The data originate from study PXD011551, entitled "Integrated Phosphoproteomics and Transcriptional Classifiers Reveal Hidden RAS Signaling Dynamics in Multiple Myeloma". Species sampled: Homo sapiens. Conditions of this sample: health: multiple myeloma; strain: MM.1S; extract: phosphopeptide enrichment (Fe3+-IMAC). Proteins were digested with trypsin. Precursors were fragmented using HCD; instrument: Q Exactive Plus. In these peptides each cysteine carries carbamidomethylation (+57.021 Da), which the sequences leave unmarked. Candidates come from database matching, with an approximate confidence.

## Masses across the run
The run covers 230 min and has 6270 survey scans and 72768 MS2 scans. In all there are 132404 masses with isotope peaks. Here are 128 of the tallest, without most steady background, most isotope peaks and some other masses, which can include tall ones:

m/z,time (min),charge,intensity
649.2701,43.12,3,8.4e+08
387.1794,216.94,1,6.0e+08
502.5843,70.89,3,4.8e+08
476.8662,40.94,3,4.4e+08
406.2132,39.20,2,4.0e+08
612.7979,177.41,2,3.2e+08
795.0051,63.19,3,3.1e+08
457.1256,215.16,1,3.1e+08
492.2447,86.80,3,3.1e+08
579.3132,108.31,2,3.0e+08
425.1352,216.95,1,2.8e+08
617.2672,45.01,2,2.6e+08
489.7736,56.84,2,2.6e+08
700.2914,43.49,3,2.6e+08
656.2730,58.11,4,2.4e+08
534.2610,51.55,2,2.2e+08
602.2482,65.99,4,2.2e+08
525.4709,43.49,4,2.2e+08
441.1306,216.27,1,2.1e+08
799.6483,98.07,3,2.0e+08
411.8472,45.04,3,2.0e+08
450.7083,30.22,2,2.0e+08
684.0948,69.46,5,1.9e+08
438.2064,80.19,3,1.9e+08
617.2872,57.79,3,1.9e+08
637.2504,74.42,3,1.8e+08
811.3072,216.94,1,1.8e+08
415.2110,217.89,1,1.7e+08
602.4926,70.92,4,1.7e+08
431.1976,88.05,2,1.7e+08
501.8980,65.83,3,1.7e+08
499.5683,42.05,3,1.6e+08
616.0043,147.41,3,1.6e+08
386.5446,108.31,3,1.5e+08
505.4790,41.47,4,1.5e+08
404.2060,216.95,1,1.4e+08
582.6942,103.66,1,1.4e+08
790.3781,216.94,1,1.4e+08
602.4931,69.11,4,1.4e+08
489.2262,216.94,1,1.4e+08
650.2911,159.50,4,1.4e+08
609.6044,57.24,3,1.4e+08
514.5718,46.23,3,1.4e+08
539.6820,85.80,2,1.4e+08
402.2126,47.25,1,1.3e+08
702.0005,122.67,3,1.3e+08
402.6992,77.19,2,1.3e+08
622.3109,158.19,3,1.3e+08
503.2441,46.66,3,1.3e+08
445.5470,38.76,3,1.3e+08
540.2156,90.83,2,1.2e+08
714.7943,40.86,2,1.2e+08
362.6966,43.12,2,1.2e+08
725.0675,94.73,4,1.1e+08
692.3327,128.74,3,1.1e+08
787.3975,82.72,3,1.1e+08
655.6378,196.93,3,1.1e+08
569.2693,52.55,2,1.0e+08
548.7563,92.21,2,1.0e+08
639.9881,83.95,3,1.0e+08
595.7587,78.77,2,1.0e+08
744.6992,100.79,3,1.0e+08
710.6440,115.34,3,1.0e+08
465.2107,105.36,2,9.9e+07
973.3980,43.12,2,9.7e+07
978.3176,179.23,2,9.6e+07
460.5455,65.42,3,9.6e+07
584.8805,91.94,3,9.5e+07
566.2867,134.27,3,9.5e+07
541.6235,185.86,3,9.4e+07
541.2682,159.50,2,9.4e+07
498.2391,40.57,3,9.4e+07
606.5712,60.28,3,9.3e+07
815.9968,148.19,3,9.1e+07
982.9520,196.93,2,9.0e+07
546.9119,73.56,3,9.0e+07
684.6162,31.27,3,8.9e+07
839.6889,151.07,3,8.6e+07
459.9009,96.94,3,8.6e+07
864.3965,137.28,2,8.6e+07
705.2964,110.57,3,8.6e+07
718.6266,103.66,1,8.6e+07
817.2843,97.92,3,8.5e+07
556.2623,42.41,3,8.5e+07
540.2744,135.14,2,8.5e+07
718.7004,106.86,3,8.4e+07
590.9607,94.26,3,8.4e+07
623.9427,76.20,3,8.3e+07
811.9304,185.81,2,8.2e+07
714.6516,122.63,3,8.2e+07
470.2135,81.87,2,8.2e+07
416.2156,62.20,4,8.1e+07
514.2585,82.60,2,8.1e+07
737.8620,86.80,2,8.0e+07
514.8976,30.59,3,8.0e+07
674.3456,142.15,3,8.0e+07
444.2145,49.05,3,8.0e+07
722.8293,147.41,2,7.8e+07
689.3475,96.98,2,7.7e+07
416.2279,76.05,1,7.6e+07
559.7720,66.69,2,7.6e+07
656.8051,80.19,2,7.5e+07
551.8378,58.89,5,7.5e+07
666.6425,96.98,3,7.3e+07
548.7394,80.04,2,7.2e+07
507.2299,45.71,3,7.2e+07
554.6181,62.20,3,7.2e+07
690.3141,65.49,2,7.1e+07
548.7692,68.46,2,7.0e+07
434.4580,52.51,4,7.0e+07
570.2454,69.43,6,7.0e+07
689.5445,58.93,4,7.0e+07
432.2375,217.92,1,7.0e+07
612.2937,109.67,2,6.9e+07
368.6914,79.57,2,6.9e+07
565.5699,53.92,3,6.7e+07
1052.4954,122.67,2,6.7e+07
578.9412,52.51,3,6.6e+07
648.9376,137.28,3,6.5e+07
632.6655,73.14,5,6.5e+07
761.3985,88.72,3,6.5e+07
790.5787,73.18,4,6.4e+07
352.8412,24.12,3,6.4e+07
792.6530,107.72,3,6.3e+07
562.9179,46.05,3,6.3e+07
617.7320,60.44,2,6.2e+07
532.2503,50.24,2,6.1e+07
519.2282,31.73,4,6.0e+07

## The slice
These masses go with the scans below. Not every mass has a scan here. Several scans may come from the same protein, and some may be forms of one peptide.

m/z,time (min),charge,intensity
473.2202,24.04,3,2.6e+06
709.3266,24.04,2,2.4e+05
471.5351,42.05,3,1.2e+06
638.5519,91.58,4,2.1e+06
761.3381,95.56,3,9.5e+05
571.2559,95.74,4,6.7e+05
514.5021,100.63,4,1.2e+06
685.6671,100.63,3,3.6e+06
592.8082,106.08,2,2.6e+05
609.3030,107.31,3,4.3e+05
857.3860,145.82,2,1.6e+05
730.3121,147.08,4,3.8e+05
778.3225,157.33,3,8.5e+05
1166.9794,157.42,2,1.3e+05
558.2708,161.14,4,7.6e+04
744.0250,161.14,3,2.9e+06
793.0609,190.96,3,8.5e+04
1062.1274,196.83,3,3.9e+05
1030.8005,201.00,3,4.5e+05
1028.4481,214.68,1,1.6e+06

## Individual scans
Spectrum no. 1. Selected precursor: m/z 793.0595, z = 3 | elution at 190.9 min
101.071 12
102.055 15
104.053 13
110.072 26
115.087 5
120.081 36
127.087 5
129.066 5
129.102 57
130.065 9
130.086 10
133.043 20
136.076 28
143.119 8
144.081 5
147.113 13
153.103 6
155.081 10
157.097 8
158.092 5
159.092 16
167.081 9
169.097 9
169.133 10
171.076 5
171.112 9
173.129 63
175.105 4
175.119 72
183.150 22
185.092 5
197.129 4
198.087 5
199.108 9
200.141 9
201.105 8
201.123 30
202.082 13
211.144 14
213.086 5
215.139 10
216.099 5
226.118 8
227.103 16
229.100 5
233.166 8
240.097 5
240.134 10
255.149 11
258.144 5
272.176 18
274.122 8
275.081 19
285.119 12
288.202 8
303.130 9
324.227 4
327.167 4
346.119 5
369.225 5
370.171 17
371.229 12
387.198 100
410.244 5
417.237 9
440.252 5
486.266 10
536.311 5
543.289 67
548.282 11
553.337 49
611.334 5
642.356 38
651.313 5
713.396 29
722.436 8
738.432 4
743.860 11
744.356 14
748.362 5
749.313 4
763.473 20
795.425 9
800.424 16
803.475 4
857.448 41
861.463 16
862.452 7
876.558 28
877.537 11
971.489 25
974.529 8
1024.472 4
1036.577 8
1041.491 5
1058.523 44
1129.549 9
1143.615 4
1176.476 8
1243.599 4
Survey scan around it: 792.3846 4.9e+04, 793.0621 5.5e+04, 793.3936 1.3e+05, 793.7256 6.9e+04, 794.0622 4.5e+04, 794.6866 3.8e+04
Fragment ions: 175.12 (y1 +R) | 387.20 (y3 +PD) | 486.27 (y4 +V) | 543.29 (y5 +G) | 642.36 (y6 +V) | 713.40 (y7 +A) | 800.42 (y8 +S) | 857.45 (y9 +G) | 971.49 (y10 +N) | 1058.52 (y11 +S) | 1129.55 (y12 +A) | 1243.60 (y13 +N) | 258.14 (b2 +KE) | 371.23 (b3 +I) | 651.31 (b5 +S(ph)L) | 748.36 (b6 +P) | 974.53 (b8 +IL) | 158.09 (y1-NH3) | 370.17 (y3-NH3) | 1041.49 (y11-NH3) | 240.13 (b2-H2O) | 440.25 (b4-H3PO4) | 553.34 (b5-H3PO4) | 763.47 (b7-H3PO4) | 876.56 (b8-H3PO4) | 1036.58 (b9-H3PO4) | 611.33 (b11-H3PO4++) | 129.10 (int. VG-CO) | 143.12 (int. AV-CO) | 157.10 (int. VG) | 169.13 (int. VP-CO) | 171.11 (int. AV) | 183.15 (int. LP-CO) | 185.09 (int. PD-CO) | 197.13 (int. VP) | 198.09 (int. GSA-H2O) | 202.08 (int. SN) | 211.14 (int. LP) | 213.09 (int. PD) | 216.10 (int. GSA) | 274.12 (int. LC) | 275.08 (int. CN) | 324.23 (int. LPI) | 346.12 (int. CNA) | 102.06 (immonium E) | 133.04 (immonium C(cam))
First choice: KEIS(ph)LPILCNASNGSAVGVPDR 99%
Protein: SH3 and PX domain-containing protein 2A (SH3PXD2A, Q5TCZ1)

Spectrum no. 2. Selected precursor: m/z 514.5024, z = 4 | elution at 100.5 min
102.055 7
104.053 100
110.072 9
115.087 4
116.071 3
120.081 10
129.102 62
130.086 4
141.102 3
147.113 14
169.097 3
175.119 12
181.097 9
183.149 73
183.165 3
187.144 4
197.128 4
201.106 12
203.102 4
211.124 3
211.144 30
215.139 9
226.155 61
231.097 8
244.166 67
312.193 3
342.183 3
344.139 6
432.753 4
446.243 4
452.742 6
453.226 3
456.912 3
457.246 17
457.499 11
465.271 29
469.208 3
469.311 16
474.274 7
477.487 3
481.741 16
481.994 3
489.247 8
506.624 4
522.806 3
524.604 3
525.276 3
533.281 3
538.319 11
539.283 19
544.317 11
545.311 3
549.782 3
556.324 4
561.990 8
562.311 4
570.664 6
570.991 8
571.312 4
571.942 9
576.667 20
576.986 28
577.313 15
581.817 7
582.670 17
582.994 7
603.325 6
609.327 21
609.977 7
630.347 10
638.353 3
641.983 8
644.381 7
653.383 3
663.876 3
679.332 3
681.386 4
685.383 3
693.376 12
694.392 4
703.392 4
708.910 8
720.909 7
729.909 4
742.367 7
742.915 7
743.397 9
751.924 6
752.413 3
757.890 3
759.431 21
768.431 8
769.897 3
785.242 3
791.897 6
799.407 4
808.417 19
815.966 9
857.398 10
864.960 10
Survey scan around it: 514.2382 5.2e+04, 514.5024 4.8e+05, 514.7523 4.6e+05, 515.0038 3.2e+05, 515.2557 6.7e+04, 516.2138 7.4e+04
Fragment ions: 147.11 (y1 +K) | 244.17 (y2 +P) | 469.31 (y4 +PK) | 742.37 (y12++) | 857.40 (y14++ +TE) | 571.94 (y14+++) | 641.98 (y16+++ +PL) | 342.18 (b3 +MPL) | 129.10 (y1-H2O) | 130.09 (y1-NH3) | 226.16 (y2-H2O) | 481.74 (y8-H3PO4++) | 693.38 (y12-H3PO4++) | 757.89 (y13-H3PO4++) | 808.42 (y14-H3PO4++) | 864.96 (y15-H3PO4++) | 201.11 (a2) | 312.19 (int. PLT) | 102.06 (immonium E) | 104.05 (immonium M)
First choice: MPLTEPLRGRS(ph)TS(ph)PKPK 50%; alternatively MPLTEPLRGRST(ph)S(ph)PKPK 40%; alternatively MPLTEPLRGRS(ph)T(ph)SPKPK 5%
Positional isomers that this scan does not fully resolve.
Protein: E3 ubiquitin-protein ligase MYCBP2 (MYCBP2, O75592)

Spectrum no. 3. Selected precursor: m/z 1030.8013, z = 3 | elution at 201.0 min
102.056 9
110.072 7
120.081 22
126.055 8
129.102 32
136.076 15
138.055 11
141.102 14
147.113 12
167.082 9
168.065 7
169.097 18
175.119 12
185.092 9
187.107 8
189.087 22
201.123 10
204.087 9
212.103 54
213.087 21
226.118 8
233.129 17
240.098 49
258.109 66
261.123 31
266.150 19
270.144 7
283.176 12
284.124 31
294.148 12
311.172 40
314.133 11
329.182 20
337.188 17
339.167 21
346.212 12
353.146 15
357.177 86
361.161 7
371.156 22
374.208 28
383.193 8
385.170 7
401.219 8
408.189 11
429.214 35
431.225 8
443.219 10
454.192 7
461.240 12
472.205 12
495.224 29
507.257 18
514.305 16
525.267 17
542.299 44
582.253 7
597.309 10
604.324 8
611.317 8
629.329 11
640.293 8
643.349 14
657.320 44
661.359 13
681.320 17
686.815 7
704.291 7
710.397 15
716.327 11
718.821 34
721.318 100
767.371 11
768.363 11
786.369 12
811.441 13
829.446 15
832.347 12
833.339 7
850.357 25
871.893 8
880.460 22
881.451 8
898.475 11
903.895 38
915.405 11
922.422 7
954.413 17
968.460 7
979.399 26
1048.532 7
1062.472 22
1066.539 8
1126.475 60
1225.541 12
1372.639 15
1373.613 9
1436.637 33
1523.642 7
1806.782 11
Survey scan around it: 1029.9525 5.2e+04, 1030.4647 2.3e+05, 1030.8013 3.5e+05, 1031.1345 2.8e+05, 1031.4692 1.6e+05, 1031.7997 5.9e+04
Fragment ions: 147.11 (y1 +K) | 294.15 (y2 +M(ox)) | 408.19 (y3 +N) | 495.22 (y4 +S) | 721.32 (y6 +PE) | 361.16 (y6++) | 850.36 (y7 +E) | 979.40 (y8 +E) | 1126.48 (y9 +F) | 1225.54 (y10 +V) | 1436.64 (y12 +PN) | 718.82 (y12++) | 1806.78 (y16) | 903.90 (y16++) | 954.41 (y17++ +T) | 189.09 (b2 +ST) | 129.10 (y1-H2O) | 431.23 (y4-CH4SO) | 657.32 (y6-CH4SO) | 704.29 (y6-NH3) | 832.35 (y7-H2O) | 833.34 (y7-NH3) | 915.41 (y8-CH4SO) | 1062.47 (y9-CH4SO) | 1372.64 (y12-CH4SO) | 871.89 (y16-CH4SO++) | 922.42 (y17-CH4SO++) | 258.11 (b3-H3PO4) | 357.18 (b4-H3PO4) | 525.27 (b6-H3PO4) | 898.48 (b9-H3PO4) | 266.15 (int. PAP) | 284.12 (int. PDA) | 311.17 (int. PNV) | 314.13 (int. TPD) | 371.16 (int. PDAS) | 374.21 (int. PYI) | 385.17 (int. TPDA) | 429.21 (int. PAPY) | 461.24 (int. PYIS) | 542.30 (int. PAPYI) | 582.25 (int. PDASPN) | 629.33 (int. PAPYIS) | 661.36 (int. PYISVT) | 716.33 (int. PNVFEE) | 102.06 (immonium E) | 120.08 (immonium F) | 136.08 (immonium Y)
First choice: STS(ph)VPAPYISVTPDASPNVFEEPESNM(ox)K at M+1 50%; alternatively STSVPAPYIS(ph)VTPDASPNVFEEPESNM(ox)K at M+1 40%; alternatively STSVPAPYISVT(ph)PDASPNVFEEPESNM(ox)K at M+1 5%
Positional isomers that this scan does not fully resolve.
Protein: E3 ubiquitin-protein ligase MYCBP2 (MYCBP2, O75592)

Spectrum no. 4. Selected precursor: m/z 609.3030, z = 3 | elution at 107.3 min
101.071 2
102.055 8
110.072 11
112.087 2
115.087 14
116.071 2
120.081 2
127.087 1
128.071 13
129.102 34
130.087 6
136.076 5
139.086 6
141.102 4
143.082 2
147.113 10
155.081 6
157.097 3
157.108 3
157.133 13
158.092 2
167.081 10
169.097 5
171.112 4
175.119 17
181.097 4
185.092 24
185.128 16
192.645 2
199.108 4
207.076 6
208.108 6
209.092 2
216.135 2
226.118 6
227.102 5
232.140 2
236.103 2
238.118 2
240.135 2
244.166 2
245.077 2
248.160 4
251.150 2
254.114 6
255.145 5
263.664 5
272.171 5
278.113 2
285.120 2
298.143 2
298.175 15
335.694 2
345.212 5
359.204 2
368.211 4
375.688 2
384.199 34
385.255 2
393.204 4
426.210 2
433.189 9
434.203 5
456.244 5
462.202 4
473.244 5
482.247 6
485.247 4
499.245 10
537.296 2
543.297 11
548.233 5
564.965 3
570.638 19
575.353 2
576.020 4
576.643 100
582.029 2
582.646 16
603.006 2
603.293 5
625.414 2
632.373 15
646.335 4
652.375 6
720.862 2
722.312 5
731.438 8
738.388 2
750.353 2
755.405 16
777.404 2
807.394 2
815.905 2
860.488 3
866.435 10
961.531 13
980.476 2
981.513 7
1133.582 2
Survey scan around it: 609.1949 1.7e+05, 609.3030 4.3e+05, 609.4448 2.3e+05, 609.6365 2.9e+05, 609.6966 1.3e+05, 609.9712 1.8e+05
Fragment ions: 175.12 (y1 +R) | 575.35 (y5) | 632.37 (y6 +G) | 731.44 (y7 +V) | 860.49 (y8 +E) | 961.53 (y9 +T) | 1133.58 (y11 +GD) | 157.11 (b2++ +RR) | 263.66 (b4++ +VN) | 750.35 (b6 +S(ph)G) | 433.19 (b7++ +D) | 548.23 (b9++ +TE) | 158.09 (y1-NH3) | 298.18 (b5-H3PO4++) | 652.38 (b6-H3PO4) | 384.20 (b7-H3PO4++) | 499.25 (b9-H3PO4++) | 720.86 (b14-H3PO4++) | 777.40 (b15-H3PO4++) | 576.64 (precursor-H3PO4+++) | 603.29 (precursor-H2O+++) | 102.06 (immonium E) | 112.09 (immonium R-NH3)
First choice: RRVNS(ph)GDTEVGSSLLR 99%
Protein: E3 ubiquitin-protein ligase MYCBP2 (MYCBP2, O75592)

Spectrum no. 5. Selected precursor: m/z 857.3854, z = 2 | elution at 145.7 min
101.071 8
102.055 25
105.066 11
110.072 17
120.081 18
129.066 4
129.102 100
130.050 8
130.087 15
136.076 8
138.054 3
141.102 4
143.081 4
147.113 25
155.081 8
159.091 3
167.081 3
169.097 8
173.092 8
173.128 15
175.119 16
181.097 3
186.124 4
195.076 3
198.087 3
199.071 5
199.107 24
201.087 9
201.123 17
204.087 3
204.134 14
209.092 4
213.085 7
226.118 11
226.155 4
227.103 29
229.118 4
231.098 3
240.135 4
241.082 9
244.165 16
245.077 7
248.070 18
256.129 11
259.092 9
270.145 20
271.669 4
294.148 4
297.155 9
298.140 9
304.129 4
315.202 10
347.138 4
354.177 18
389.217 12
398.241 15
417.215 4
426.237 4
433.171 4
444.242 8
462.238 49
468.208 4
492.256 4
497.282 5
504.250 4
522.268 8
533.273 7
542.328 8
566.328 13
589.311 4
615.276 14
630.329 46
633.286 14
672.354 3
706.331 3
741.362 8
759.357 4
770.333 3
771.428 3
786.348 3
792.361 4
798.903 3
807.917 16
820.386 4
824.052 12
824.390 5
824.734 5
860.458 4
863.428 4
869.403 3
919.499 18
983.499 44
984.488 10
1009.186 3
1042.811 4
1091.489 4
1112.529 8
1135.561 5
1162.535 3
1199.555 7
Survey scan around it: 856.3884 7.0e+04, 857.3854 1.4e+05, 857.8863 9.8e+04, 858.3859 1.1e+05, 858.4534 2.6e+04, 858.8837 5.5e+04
Fragment ions: 147.11 (y1 +K) | 294.15 (y2 +M(ox)) | 462.24 (y4 +PA) | 533.27 (y5 +A) | 630.33 (y6 +P) | 983.50 (y9 +PQQ) | 492.26 (y9++) | 1112.53 (y10 +E) | 1199.56 (y11 +S) | 201.12 (b2 +SL) | 129.10 (y1-H2O) | 130.09 (y1-NH3) | 398.24 (y4-CH4SO) | 566.33 (y6-CH4SO) | 741.36 (y7-NH3) | 919.50 (y9-CH4SO) | 270.15 (b3-H3PO4) | 417.22 (b4-H3PO4) | 504.25 (b5-H3PO4) | 633.29 (b6-H3PO4) | 173.13 (a2) | 240.14 (int. APA) | 297.16 (int. QPA) | 354.18 (int. PQQ) | 522.27 (int. PQQPA) | 101.07 (immonium Q) | 102.06 (immonium E) | 120.08 (immonium F)
First choice: SLS(ph)FSEPQQPAPAM(ox)K 85%; alternatively SLSFS(ph)EPQQPAPAM(ox)K 10%
Positional isomers that this scan does not fully resolve.
Protein: Zinc finger protein 395 (ZNF395, Q9H8N7)

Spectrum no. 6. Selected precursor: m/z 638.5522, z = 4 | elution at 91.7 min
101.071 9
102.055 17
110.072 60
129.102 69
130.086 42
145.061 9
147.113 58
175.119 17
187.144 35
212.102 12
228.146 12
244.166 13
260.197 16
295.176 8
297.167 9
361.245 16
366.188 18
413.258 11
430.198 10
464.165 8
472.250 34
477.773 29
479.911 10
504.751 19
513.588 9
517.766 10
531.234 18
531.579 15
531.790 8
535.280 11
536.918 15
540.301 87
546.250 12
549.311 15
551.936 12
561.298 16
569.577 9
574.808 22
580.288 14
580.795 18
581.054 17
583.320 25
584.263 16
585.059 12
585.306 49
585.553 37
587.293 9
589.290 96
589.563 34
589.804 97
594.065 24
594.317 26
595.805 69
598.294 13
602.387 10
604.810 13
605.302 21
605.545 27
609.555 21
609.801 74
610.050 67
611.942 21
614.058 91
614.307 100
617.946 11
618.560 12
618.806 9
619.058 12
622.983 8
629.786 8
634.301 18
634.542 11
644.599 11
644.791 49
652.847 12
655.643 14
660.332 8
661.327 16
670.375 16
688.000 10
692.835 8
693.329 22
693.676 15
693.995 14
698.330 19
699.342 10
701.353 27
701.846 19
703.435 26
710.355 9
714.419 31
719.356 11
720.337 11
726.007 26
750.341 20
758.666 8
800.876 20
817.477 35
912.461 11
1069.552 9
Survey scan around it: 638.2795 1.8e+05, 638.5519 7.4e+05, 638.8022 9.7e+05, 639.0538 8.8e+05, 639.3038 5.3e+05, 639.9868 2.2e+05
Fragment ions: 147.11 (y1 +K) | 260.20 (y2 +L) | 361.25 (y3 +T) | 602.39 (y5 +LQ) | 703.44 (y6 +T) | 817.48 (y7 +N) | 477.77 (y8++ +H) | 583.32 (y10++ +PN) | 472.25 (b4) | 129.10 (y1-H2O) | 130.09 (y1-NH3) | 574.81 (y10-NH3++) | 504.75 (b9-H3PO4++) | 561.30 (b10-H3PO4++) | 644.79 (b11-H3PO4++) | 750.34 (b13-H3PO4++) | 614.06 (precursor-H3PO4++++) | 101.07 (immonium Q) | 110.07 (immonium H) | 614.31 (precursor-H3PO4++++ M+1)
First choice: LRSDS(ph)HSRSLS(ph)PNHNTLQTLK 35%; alternatively LRSDSHS(ph)RSLS(ph)PNHNTLQTLK 35%; alternatively LRSDSHSRS(ph)LS(ph)PNHNTLQTLK 25%
Positional isomers that this scan does not fully resolve.
Protein: E3 ubiquitin-protein ligase MYCBP2 (MYCBP2, O75592)

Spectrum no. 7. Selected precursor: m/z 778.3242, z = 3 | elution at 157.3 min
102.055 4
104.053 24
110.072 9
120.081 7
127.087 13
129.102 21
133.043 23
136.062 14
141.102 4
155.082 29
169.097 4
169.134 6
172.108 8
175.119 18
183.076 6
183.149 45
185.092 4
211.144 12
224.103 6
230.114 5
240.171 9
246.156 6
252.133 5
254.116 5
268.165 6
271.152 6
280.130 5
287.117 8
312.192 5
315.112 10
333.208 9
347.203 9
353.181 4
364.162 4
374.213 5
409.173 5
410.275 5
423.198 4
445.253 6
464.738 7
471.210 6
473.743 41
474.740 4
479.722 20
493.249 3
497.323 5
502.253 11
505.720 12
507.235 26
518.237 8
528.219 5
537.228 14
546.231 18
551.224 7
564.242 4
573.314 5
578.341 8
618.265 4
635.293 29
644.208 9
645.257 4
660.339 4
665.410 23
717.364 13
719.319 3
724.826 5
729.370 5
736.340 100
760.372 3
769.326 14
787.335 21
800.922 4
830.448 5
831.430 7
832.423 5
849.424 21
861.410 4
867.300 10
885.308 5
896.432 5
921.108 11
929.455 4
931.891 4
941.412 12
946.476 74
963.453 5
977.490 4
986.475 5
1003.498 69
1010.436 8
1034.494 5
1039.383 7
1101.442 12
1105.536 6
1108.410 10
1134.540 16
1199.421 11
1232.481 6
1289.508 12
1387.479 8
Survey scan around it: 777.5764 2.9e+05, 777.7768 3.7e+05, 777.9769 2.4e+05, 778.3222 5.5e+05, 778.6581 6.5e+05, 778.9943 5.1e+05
Fragment ions: 175.12 (y1 +R) | 246.16 (y2 +A) | 347.20 (y3 +T) | 507.24 (y4 +C) | 635.29 (y5 +Q) | 736.34 (y6 +T) | 849.42 (y7 +I) | 946.48 (y8 +P) | 473.74 (y8++) | 1003.50 (y9 +G) | 502.25 (y9++) | 1134.54 (y10 +M) | 724.83 (y13++ +PGC) | 644.21 (b5) | 885.31 (b8 +PGS) | 1039.38 (b10 +PG) | 1199.42 (b11 +C) | 1387.48 (b13 +MG) | 618.27 (y5-NH3) | 719.32 (y6-NH3) | 929.46 (y8-NH3) | 464.74 (y8-H2O++) | 986.48 (y9-NH3) | 493.25 (y9-H2O++) | 183.08 (b2-H3PO4) | 280.13 (b3-H3PO4) | 409.17 (b4-H3PO4) | 546.23 (b5-H3PO4) | 787.34 (b8-H3PO4) | 867.30 (b8-H2O) | 941.41 (b10-H3PO4) | 471.21 (b10-H3PO4++) | 1101.44 (b11-H3PO4) | 551.22 (b11-H3PO4++) | 1232.48 (b12-H3PO4) | 1289.51 (b13-H3PO4) | 645.26 (b13-H3PO4++) | 127.09 (int. PG-CO) | 155.08 (int. PG) | 183.15 (int. PI-CO) | 185.09 (int. SP) | 211.14 (int. PI) | 230.11 (int. TQ) | 268.17 (int. GPI) | 312.19 (int. PIT) | 315.11 (int. PGC) | 364.16 (int. PEH) | 518.24 (int. PEHPG) | 102.06 (immonium E) | 104.05 (immonium M) | 110.07 (immonium H) | 133.04 (immonium C(cam))
First choice: (ac)-AS(ph)PEHPGSPGCMGPITQCTAR 98%
Protein: Sorting nexin-20 (SNX20, Q7Z614)

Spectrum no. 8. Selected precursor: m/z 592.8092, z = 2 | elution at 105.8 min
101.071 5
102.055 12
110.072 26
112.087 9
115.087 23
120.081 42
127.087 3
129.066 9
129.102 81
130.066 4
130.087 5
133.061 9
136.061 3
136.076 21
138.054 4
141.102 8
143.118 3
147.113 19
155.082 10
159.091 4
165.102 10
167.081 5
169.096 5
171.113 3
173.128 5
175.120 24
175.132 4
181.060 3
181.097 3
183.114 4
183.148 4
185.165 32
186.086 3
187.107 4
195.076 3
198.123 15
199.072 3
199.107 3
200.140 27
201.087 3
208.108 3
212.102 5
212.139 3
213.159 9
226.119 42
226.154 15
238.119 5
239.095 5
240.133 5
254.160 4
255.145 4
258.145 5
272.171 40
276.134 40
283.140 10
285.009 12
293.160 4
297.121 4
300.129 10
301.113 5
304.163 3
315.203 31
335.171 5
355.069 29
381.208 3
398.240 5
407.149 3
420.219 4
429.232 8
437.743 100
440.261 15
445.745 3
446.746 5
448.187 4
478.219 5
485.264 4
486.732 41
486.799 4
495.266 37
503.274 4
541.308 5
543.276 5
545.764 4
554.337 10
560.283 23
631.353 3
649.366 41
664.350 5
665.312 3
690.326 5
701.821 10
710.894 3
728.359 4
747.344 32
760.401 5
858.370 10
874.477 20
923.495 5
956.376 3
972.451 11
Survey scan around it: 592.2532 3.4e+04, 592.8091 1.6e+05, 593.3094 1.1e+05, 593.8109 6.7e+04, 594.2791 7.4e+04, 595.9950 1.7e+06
Fragment ions: 147.11 (y1 +K) | 315.20 (y3 +PA) | 690.33 (y6 +PPT(ph)) | 747.34 (y7 +G) | 972.45 (y9 +PQ) | 486.73 (y9++) | 543.28 (y10++ +L) | 213.16 (b2 +VL) | 129.10 (y1-H2O) | 130.09 (y1-NH3) | 200.14 (y2-H2O) | 398.24 (y4-H3PO4) | 649.37 (y7-H3PO4) | 858.37 (y8-NH3) | 874.48 (y9-H3PO4) | 437.74 (y9-H3PO4++) | 478.22 (y9-NH3++) | 185.17 (a2) | 283.14 (int. PQG) | 101.07 (immonium Q)
First choice: VLPQGPPT(ph)PAK 99%
Protein: Codanin-1 (CDAN1, Q8IWY9)

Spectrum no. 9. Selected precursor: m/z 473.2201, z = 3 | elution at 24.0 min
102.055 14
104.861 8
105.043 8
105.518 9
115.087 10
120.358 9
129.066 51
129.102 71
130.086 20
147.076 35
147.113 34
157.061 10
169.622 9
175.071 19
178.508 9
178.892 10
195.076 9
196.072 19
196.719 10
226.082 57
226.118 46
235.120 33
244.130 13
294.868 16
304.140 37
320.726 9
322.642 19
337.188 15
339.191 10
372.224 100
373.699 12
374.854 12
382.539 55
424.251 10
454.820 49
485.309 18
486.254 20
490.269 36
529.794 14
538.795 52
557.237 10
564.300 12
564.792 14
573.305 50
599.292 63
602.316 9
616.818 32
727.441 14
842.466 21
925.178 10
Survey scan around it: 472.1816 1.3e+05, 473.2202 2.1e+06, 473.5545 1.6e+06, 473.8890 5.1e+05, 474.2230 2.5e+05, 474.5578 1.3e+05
Fragment ions: 147.11 (y1 +K) | 372.22 (y3 +PQ) | 485.31 (y4 +L) | 727.44 (y6 +KN) | 842.47 (y7 +D) | 490.27 (y8++ +H) | 538.80 (y9++ +P) | 175.07 (b2 +SS) | 129.10 (y1-H2O) | 130.09 (y1-NH3) | 529.79 (y9-H2O++) | 573.31 (y10-H3PO4++) | 616.82 (y11-H3PO4++) | 157.06 (b2-H2O) | 147.08 (a2)
First choice: SSS(ph)PHDKNLPQK 99%
Protein: E3 ubiquitin-protein ligase MYCBP2 (MYCBP2, O75592)

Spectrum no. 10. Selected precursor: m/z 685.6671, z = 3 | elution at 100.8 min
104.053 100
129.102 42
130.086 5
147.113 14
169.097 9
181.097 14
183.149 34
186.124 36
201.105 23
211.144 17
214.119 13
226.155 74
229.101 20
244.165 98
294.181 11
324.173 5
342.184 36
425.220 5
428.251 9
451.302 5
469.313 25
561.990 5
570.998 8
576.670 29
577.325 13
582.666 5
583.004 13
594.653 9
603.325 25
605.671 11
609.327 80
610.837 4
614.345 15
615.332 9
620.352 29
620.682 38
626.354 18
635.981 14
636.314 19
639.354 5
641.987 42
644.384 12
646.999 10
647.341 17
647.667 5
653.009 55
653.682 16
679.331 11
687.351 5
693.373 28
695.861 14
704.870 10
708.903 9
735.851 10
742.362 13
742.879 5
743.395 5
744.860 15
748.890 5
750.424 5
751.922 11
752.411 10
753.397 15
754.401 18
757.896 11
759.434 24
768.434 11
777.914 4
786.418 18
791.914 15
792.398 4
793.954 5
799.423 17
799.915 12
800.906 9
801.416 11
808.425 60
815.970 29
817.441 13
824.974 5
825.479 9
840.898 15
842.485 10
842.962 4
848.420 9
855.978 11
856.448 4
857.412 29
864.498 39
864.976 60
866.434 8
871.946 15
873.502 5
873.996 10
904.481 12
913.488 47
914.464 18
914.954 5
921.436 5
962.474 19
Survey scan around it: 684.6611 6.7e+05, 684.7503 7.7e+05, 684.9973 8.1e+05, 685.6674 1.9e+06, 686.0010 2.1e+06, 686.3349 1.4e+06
Fragment ions: 147.11 (y1 +K) | 244.17 (y2 +P) | 469.31 (y4 +PK) | 636.31 (y5 +S(ph)) | 742.36 (y12++) | 857.41 (y14++ +TE) | 962.47 (y16++ +PL) | 641.99 (y16+++) | 229.10 (b2 +MP) | 342.18 (b3 +L) | 129.10 (y1-H2O) | 130.09 (y1-NH3) | 226.16 (y2-H2O) | 451.30 (y4-H2O) | 693.37 (y12-H3PO4++) | 757.90 (y13-H3PO4++) | 808.43 (y14-H3PO4++) | 913.49 (y16-H3PO4++) | 324.17 (b3-H2O) | 425.22 (b4-H2O) | 610.84 (b11-H3PO4++) | 744.86 (b13-H3PO4++) | 201.11 (a2) | 653.01 (precursor-H3PO4+++) | 104.05 (immonium M)
First choice: MPLTEPLRGRS(ph)TS(ph)PKPK 75%; alternatively MPLTEPLRGRST(ph)S(ph)PKPK 20%
Positional isomers that this scan does not fully resolve.
Protein: E3 ubiquitin-protein ligase MYCBP2 (MYCBP2, O75592)

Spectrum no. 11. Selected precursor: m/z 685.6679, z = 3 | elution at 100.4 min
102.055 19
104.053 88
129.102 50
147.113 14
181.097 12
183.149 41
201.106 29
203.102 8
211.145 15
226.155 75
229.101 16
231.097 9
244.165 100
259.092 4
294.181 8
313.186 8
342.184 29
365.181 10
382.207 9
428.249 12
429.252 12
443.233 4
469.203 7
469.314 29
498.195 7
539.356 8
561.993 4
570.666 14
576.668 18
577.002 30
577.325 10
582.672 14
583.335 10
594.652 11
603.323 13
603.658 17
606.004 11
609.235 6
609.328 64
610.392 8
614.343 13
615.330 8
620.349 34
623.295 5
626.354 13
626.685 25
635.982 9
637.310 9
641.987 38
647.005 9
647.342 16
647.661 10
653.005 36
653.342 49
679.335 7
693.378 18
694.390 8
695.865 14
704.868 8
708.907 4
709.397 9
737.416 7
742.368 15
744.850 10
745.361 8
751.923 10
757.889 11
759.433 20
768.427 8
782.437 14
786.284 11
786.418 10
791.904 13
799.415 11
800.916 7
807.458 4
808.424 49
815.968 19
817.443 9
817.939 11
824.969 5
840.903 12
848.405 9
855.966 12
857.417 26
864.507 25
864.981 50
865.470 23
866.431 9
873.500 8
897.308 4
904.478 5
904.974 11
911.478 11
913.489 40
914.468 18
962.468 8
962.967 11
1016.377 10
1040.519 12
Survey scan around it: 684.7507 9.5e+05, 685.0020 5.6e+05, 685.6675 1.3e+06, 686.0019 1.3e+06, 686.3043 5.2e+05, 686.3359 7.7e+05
Fragment ions: 147.11 (y1 +K) | 244.17 (y2 +P) | 469.31 (y4 +PK) | 742.37 (y12++) | 857.42 (y14++ +TE) | 962.47 (y16++ +PL) | 641.99 (y16+++) | 229.10 (b2 +MP) | 342.18 (b3 +L) | 443.23 (b4 +T) | 129.10 (y1-H2O) | 226.16 (y2-H2O) | 693.38 (y12-H3PO4++) | 757.89 (y13-H3PO4++) | 808.42 (y14-H3PO4++) | 848.41 (y14-H2O++) | 913.49 (y16-H3PO4++) | 744.85 (b13-H3PO4++) | 201.11 (a2) | 653.01 (precursor-H3PO4+++) | 102.06 (immonium E) | 104.05 (immonium M) | 653.34 (precursor-H3PO4+++ M+1) | 962.97 (y16++ M+1)
First choice: MPLTEPLRGRS(ph)TS(ph)PKPK 60%; alternatively MPLTEPLRGRST(ph)S(ph)PKPK 30%; alternatively MPLTEPLRGRS(ph)T(ph)SPKPK 10%
Positional isomers that this scan does not fully resolve.
Protein: E3 ubiquitin-protein ligase MYCBP2 (MYCBP2, O75592)

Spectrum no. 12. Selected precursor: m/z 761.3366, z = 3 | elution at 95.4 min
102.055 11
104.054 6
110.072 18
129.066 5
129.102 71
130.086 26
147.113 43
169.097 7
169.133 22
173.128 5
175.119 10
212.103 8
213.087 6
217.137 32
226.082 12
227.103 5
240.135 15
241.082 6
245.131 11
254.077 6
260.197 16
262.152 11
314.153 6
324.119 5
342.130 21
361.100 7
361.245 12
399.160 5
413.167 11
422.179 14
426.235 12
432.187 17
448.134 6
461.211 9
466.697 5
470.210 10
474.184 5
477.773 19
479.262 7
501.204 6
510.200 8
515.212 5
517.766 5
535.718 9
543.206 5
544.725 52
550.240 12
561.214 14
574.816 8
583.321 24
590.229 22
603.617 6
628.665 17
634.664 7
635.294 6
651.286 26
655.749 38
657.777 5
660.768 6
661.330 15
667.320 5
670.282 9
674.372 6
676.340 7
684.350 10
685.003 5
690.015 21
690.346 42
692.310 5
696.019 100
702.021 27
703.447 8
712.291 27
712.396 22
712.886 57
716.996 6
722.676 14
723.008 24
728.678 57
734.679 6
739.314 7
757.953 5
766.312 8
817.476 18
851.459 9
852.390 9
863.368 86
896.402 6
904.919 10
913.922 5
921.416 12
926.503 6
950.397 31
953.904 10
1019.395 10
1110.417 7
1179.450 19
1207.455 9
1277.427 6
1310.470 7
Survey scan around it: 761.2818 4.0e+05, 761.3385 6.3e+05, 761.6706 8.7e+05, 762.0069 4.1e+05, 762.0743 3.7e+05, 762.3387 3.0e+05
Fragment ions: 147.11 (y1 +K) | 260.20 (y2 +L) | 361.25 (y3 +T) | 703.45 (y6 +TLQ) | 817.48 (y7 +N) | 477.77 (y8++ +H) | 583.32 (y10++ +PN) | 129.10 (y1-H2O) | 130.09 (y1-NH3) | 574.82 (y10-NH3++) | 674.37 (y12-H3PO4++) | 739.31 (b7-H3PO4) | 852.39 (b8-H3PO4) | 1019.40 (b9-H3PO4) | 510.20 (b9-H3PO4++) | 1310.47 (b11-H2O) | 728.68 (precursor-H3PO4+++) | 110.07 (immonium H)
First choice: S(ph)DSHSRSLS(ph)PNHNTLQTLK 40%; alternatively SDSHSRS(ph)LS(ph)PNHNTLQTLK 30%; alternatively SDSHS(ph)RSLS(ph)PNHNTLQTLK 15%; alternatively SDS(ph)HSRSLS(ph)PNHNTLQTLK 10%
Positional isomers that this scan does not fully resolve.
Protein: E3 ubiquitin-protein ligase MYCBP2 (MYCBP2, O75592)

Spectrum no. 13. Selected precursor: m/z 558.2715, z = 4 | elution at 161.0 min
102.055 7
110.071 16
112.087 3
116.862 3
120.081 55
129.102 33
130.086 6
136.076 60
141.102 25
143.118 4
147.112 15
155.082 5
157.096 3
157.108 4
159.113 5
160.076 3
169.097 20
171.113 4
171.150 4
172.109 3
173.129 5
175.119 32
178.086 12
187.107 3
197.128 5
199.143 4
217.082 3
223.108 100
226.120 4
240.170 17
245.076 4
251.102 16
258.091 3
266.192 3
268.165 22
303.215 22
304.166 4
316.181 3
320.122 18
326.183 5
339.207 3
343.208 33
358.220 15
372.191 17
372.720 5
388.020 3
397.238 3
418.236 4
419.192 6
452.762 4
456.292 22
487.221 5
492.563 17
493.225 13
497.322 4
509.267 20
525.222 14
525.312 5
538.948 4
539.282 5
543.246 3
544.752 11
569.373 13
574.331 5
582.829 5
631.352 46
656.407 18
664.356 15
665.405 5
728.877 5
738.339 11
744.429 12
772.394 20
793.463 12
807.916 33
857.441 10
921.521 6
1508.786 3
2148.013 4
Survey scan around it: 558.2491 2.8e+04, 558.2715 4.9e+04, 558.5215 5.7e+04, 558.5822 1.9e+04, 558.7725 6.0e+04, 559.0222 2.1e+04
Fragment ions: 175.12 (y1 +R) | 343.21 (y3 +PA) | 172.11 (y3++) | 456.29 (y4 +L) | 569.37 (y5 +I) | 656.41 (y6 +S) | 793.46 (y7 +H) | 397.24 (y7++) | 921.52 (y8 +Q) | 525.31 (y9++ +K) | 582.83 (y10++ +D) | 664.36 (y11++ +Y) | 728.88 (y12++ +E) | 772.39 (y13++ +S) | 807.92 (y14++ +A) | 538.95 (y14+++) | 857.44 (y15++ +V) | 251.10 (b2 +SY) | 157.11 (y1-H2O) | 326.18 (y3-NH3) | 452.76 (y8-NH3++) | 320.12 (b3-H3PO4) | 419.19 (b4-H3PO4) | 223.11 (a2) | 141.10 (int. PA-CO) | 143.12 (int. VA-CO) | 169.10 (int. PA) | 171.11 (int. VA) | 171.15 (int. VV-CO) | 199.14 (int. VV) | 217.08 (int. SE) | 102.06 (immonium E) | 110.07 (immonium H) | 112.09 (immonium R-NH3) | 136.08 (immonium Y) | 539.28 (y14+++ M+1)
First choice: SYS(ph)VVASEYDKQHSILPAR 98%
Protein: E3 ubiquitin-protein ligase MYCBP2 (MYCBP2, O75592)

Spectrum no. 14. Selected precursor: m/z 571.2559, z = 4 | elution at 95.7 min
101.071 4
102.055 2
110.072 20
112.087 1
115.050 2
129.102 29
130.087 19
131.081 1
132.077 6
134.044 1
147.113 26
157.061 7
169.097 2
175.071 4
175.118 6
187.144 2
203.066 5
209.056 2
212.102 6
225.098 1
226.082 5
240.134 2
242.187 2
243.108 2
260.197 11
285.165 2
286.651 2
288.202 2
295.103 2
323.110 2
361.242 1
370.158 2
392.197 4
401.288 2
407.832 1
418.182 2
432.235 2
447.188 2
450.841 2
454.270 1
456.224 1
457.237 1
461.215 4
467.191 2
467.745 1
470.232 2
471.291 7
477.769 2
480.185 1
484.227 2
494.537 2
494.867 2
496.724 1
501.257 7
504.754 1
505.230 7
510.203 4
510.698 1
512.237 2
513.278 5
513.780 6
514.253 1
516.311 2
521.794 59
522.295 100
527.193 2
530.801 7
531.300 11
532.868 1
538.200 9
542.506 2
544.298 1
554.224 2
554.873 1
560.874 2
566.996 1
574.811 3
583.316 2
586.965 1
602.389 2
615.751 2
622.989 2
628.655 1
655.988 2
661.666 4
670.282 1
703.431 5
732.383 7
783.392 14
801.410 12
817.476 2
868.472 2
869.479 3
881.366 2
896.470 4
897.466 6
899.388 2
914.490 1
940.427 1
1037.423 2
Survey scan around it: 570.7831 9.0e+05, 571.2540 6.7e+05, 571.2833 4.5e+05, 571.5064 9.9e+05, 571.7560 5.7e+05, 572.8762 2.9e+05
Fragment ions: 147.11 (y1 +K) | 260.20 (y2 +L) | 361.24 (y3 +T) | 602.39 (y5 +LQ) | 703.43 (y6 +T) | 817.48 (y7 +N) | 477.77 (y8++ +H) | 583.32 (y10++ +PN) | 203.07 (b2 +SD) | 670.28 (b6) | 527.19 (b13+++) | 560.87 (b14+++ +T) | 129.10 (y1-H2O) | 130.09 (y1-NH3) | 242.19 (y2-H2O) | 471.29 (y4-H2O) | 574.81 (y10-NH3++) | 370.16 (b7-H3PO4++) | 510.20 (b9-H3PO4++) | 615.75 (b11-H3PO4++) | 175.07 (a2) | 567.00 (precursor-NH3++++) | 457.24 (int. NTLQ) | 101.07 (immonium Q) | 110.07 (immonium H) | 112.09 (immonium R-NH3)
First choice: SDSHSRS(ph)LS(ph)PNHNTLQTLK 65%; alternatively SDSHS(ph)RSLS(ph)PNHNTLQTLK 15%; alternatively SDS(ph)HSRSLS(ph)PNHNTLQTLK 15%
Positional isomers that this scan does not fully resolve.
Protein: E3 ubiquitin-protein ligase MYCBP2 (MYCBP2, O75592)

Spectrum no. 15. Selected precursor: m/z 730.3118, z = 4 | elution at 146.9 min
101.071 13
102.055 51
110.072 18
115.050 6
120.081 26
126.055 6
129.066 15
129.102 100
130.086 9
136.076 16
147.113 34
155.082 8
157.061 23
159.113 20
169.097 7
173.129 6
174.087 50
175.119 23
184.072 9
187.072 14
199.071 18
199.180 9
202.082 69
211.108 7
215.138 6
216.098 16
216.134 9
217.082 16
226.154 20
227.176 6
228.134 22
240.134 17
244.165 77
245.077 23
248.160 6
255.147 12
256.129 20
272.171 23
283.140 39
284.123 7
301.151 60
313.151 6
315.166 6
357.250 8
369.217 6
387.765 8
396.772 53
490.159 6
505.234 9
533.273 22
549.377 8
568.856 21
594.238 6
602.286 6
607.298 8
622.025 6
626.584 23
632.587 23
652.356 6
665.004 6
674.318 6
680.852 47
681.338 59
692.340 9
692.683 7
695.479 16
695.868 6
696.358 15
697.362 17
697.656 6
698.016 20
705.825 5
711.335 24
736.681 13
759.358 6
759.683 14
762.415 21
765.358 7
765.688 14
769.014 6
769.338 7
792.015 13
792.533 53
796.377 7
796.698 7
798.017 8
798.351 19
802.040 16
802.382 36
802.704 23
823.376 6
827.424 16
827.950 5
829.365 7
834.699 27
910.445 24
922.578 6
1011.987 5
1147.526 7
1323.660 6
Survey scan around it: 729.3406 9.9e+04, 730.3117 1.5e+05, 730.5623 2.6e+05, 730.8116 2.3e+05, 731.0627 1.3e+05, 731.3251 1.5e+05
Fragment ions: 147.11 (y1 +K) | 244.17 (y2 +P) | 357.25 (y3 +L) | 695.48 (y6 +PIK) | 792.53 (y7 +P) | 396.77 (y7++) | 568.86 (y10++ +SKE) | 762.42 (y13++ +EEE) | 202.08 (b2 +NS) | 301.15 (b3 +V) | 129.10 (y1-H2O) | 130.09 (y1-NH3) | 226.15 (y2-H2O) | 184.07 (b2-H2O) | 283.14 (b3-H2O) | 284.12 (b3-NH3) | 174.09 (a2) | 315.17 (int. SVQ) | 549.38 (int. PPIKL) | 101.07 (immonium Q) | 102.06 (immonium E)
First choice: NSVQSGES(ph)DS(ph)DEEEESKEPPIKLPK 40%; alternatively NSVQS(ph)GES(ph)DSDEEEESKEPPIKLPK 25%; alternatively NSVQS(ph)GESDS(ph)DEEEESKEPPIKLPK 25%
Positional isomers that this scan does not fully resolve.
Protein: E3 ubiquitin-protein ligase MYCBP2 (MYCBP2, O75592)

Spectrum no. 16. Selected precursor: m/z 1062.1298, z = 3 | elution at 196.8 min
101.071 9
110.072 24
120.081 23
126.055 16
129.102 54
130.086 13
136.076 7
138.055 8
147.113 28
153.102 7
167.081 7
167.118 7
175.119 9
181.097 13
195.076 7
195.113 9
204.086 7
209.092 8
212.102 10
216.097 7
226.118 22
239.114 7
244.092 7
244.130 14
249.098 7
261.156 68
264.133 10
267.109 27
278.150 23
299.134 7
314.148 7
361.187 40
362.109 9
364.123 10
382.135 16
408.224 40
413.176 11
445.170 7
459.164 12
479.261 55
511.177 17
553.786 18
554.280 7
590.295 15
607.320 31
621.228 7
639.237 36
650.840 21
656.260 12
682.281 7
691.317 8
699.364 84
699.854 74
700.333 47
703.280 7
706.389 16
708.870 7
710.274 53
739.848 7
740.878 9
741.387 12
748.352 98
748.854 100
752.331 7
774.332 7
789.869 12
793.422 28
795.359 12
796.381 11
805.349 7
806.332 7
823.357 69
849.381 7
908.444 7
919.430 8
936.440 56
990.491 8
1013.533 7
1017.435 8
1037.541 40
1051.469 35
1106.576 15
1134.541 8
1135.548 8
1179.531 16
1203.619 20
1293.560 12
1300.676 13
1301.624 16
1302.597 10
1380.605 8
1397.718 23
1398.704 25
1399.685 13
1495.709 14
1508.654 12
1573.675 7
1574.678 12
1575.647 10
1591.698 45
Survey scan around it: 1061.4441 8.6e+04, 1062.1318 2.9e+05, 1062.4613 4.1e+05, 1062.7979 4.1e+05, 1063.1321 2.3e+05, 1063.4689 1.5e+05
Fragment ions: 147.11 (y1 +K) | 261.16 (y2 +N) | 408.22 (y3 +F) | 479.26 (y4 +A) | 607.32 (y5 +Q) | 706.39 (y6 +V) | 793.42 (y7 +S) | 1037.54 (y9 +PF) | 1495.71 (y13) | 748.35 (y13++) | 267.11 (b2 +HE) | 382.14 (b3 +D) | 511.18 (b4 +E) | 639.24 (b5 +Q) | 710.27 (b6 +A) | 823.36 (b7 +L) | 936.44 (b8 +L) | 1051.47 (b9 +D) | 1179.53 (b10 +Q) | 1293.56 (b11 +N) | 1380.61 (b12 +S) | 1508.65 (b13 +Q) | 129.10 (y1-H2O) | 130.09 (y1-NH3) | 244.13 (y2-NH3) | 590.30 (y5-NH3) | 553.79 (y10-H3PO4++) | 1203.62 (y11-H3PO4) | 1300.68 (y12-H3PO4) | 650.84 (y12-H3PO4++) | 691.32 (y12-NH3++) | 1397.72 (y13-H3PO4) | 699.36 (y13-H3PO4++) | 789.87 (y14-H3PO4++) | 249.10 (b2-H2O) | 364.12 (b3-H2O) | 621.23 (b5-H2O) | 805.35 (b7-H2O) | 806.33 (b7-NH3) | 1591.70 (b14-H3PO4) | 239.11 (a2) | 682.28 (a6) | 795.36 (a7) | 908.44 (a8) | 167.12 (int. PP-CO) | 195.11 (int. PP) | 216.10 (int. SQ) | 244.09 (int. DQ) | 362.11 (int. PPS(ph)) | 445.17 (int. DQNS) | 459.16 (int. PPPS(ph)) | 703.28 (int. PPPS(ph)PF) | 101.07 (immonium Q) | 110.07 (immonium H) | 120.08 (immonium F) | 748.85 (y13++ M+1)
First choice: HEDEQALLDQNSQT(ph)PPPS(ph)PFSVQAFNK 85%; alternatively HEDEQALLDQNS(ph)QTPPPS(ph)PFSVQAFNK 15%
Positional isomers that this scan does not fully resolve.
Protein: E3 ubiquitin-protein ligase MYCBP2 (MYCBP2, O75592)

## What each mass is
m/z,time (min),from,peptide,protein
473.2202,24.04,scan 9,SSS(ph)PHDKNLPQK,MYCBP2
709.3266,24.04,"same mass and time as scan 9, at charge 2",SSS(ph)PHDKNLPQK,MYCBP2
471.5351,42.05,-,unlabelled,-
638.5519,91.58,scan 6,LRSDS(ph)HSRSLS(ph)PNHNTLQTLK (site uncertain),MYCBP2
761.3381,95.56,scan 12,S(ph)DSHSRSLS(ph)PNHNTLQTLK (site uncertain),MYCBP2
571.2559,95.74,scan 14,SDSHSRS(ph)LS(ph)PNHNTLQTLK (site uncertain),MYCBP2
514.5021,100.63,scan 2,MPLTEPLRGRS(ph)TS(ph)PKPK (site uncertain),MYCBP2
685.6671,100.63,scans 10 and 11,MPLTEPLRGRS(ph)TS(ph)PKPK (site uncertain),MYCBP2
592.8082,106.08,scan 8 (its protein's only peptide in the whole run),VLPQGPPT(ph)PAK,CDAN1 (rests on one peptide)
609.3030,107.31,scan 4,RRVNS(ph)GDTEVGSSLLR,MYCBP2
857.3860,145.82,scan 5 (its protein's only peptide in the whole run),SLS(ph)FSEPQQPAPAM(ox)K (site uncertain),ZNF395 (rests on one peptide)
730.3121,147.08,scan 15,NSVQSGES(ph)DS(ph)DEEEESKEPPIKLPK (site uncertain),MYCBP2
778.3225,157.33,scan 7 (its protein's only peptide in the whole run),(ac)-AS(ph)PEHPGSPGCMGPITQCTAR,SNX20 (rests on one peptide)
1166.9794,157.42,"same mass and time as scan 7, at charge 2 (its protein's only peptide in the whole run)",(ac)-AS(ph)PEHPGSPGCMGPITQCTAR,SNX20 (rests on one peptide)
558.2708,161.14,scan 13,SYS(ph)VVASEYDKQHSILPAR,MYCBP2
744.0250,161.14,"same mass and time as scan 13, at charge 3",SYS(ph)VVASEYDKQHSILPAR,MYCBP2
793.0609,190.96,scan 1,KEIS(ph)LPILCNASNGSAVGVPDR,SH3PXD2A
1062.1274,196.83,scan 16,HEDEQALLDQNSQT(ph)PPPS(ph)PFSVQAFNK (site uncertain),MYCBP2
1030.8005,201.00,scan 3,STS(ph)VPAPYISVTPDASPNVFEEPESNM(ox)K at M+1 (site uncertain),MYCBP2
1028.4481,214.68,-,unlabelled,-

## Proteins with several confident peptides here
- Scans 2, 3, 4, 6, 9, 10, 11, 12, 13, 14, 15 and 16: 9 peptides of E3 ubiquitin-protein ligase MYCBP2 (MYCBP2, O75592). These scans cover residues 174-198, 2670-2696, 2779-2799, 2842-2853, 2886-2902, 3424-3451, 3476-3494 and 3501-3516 of its 4678 residues.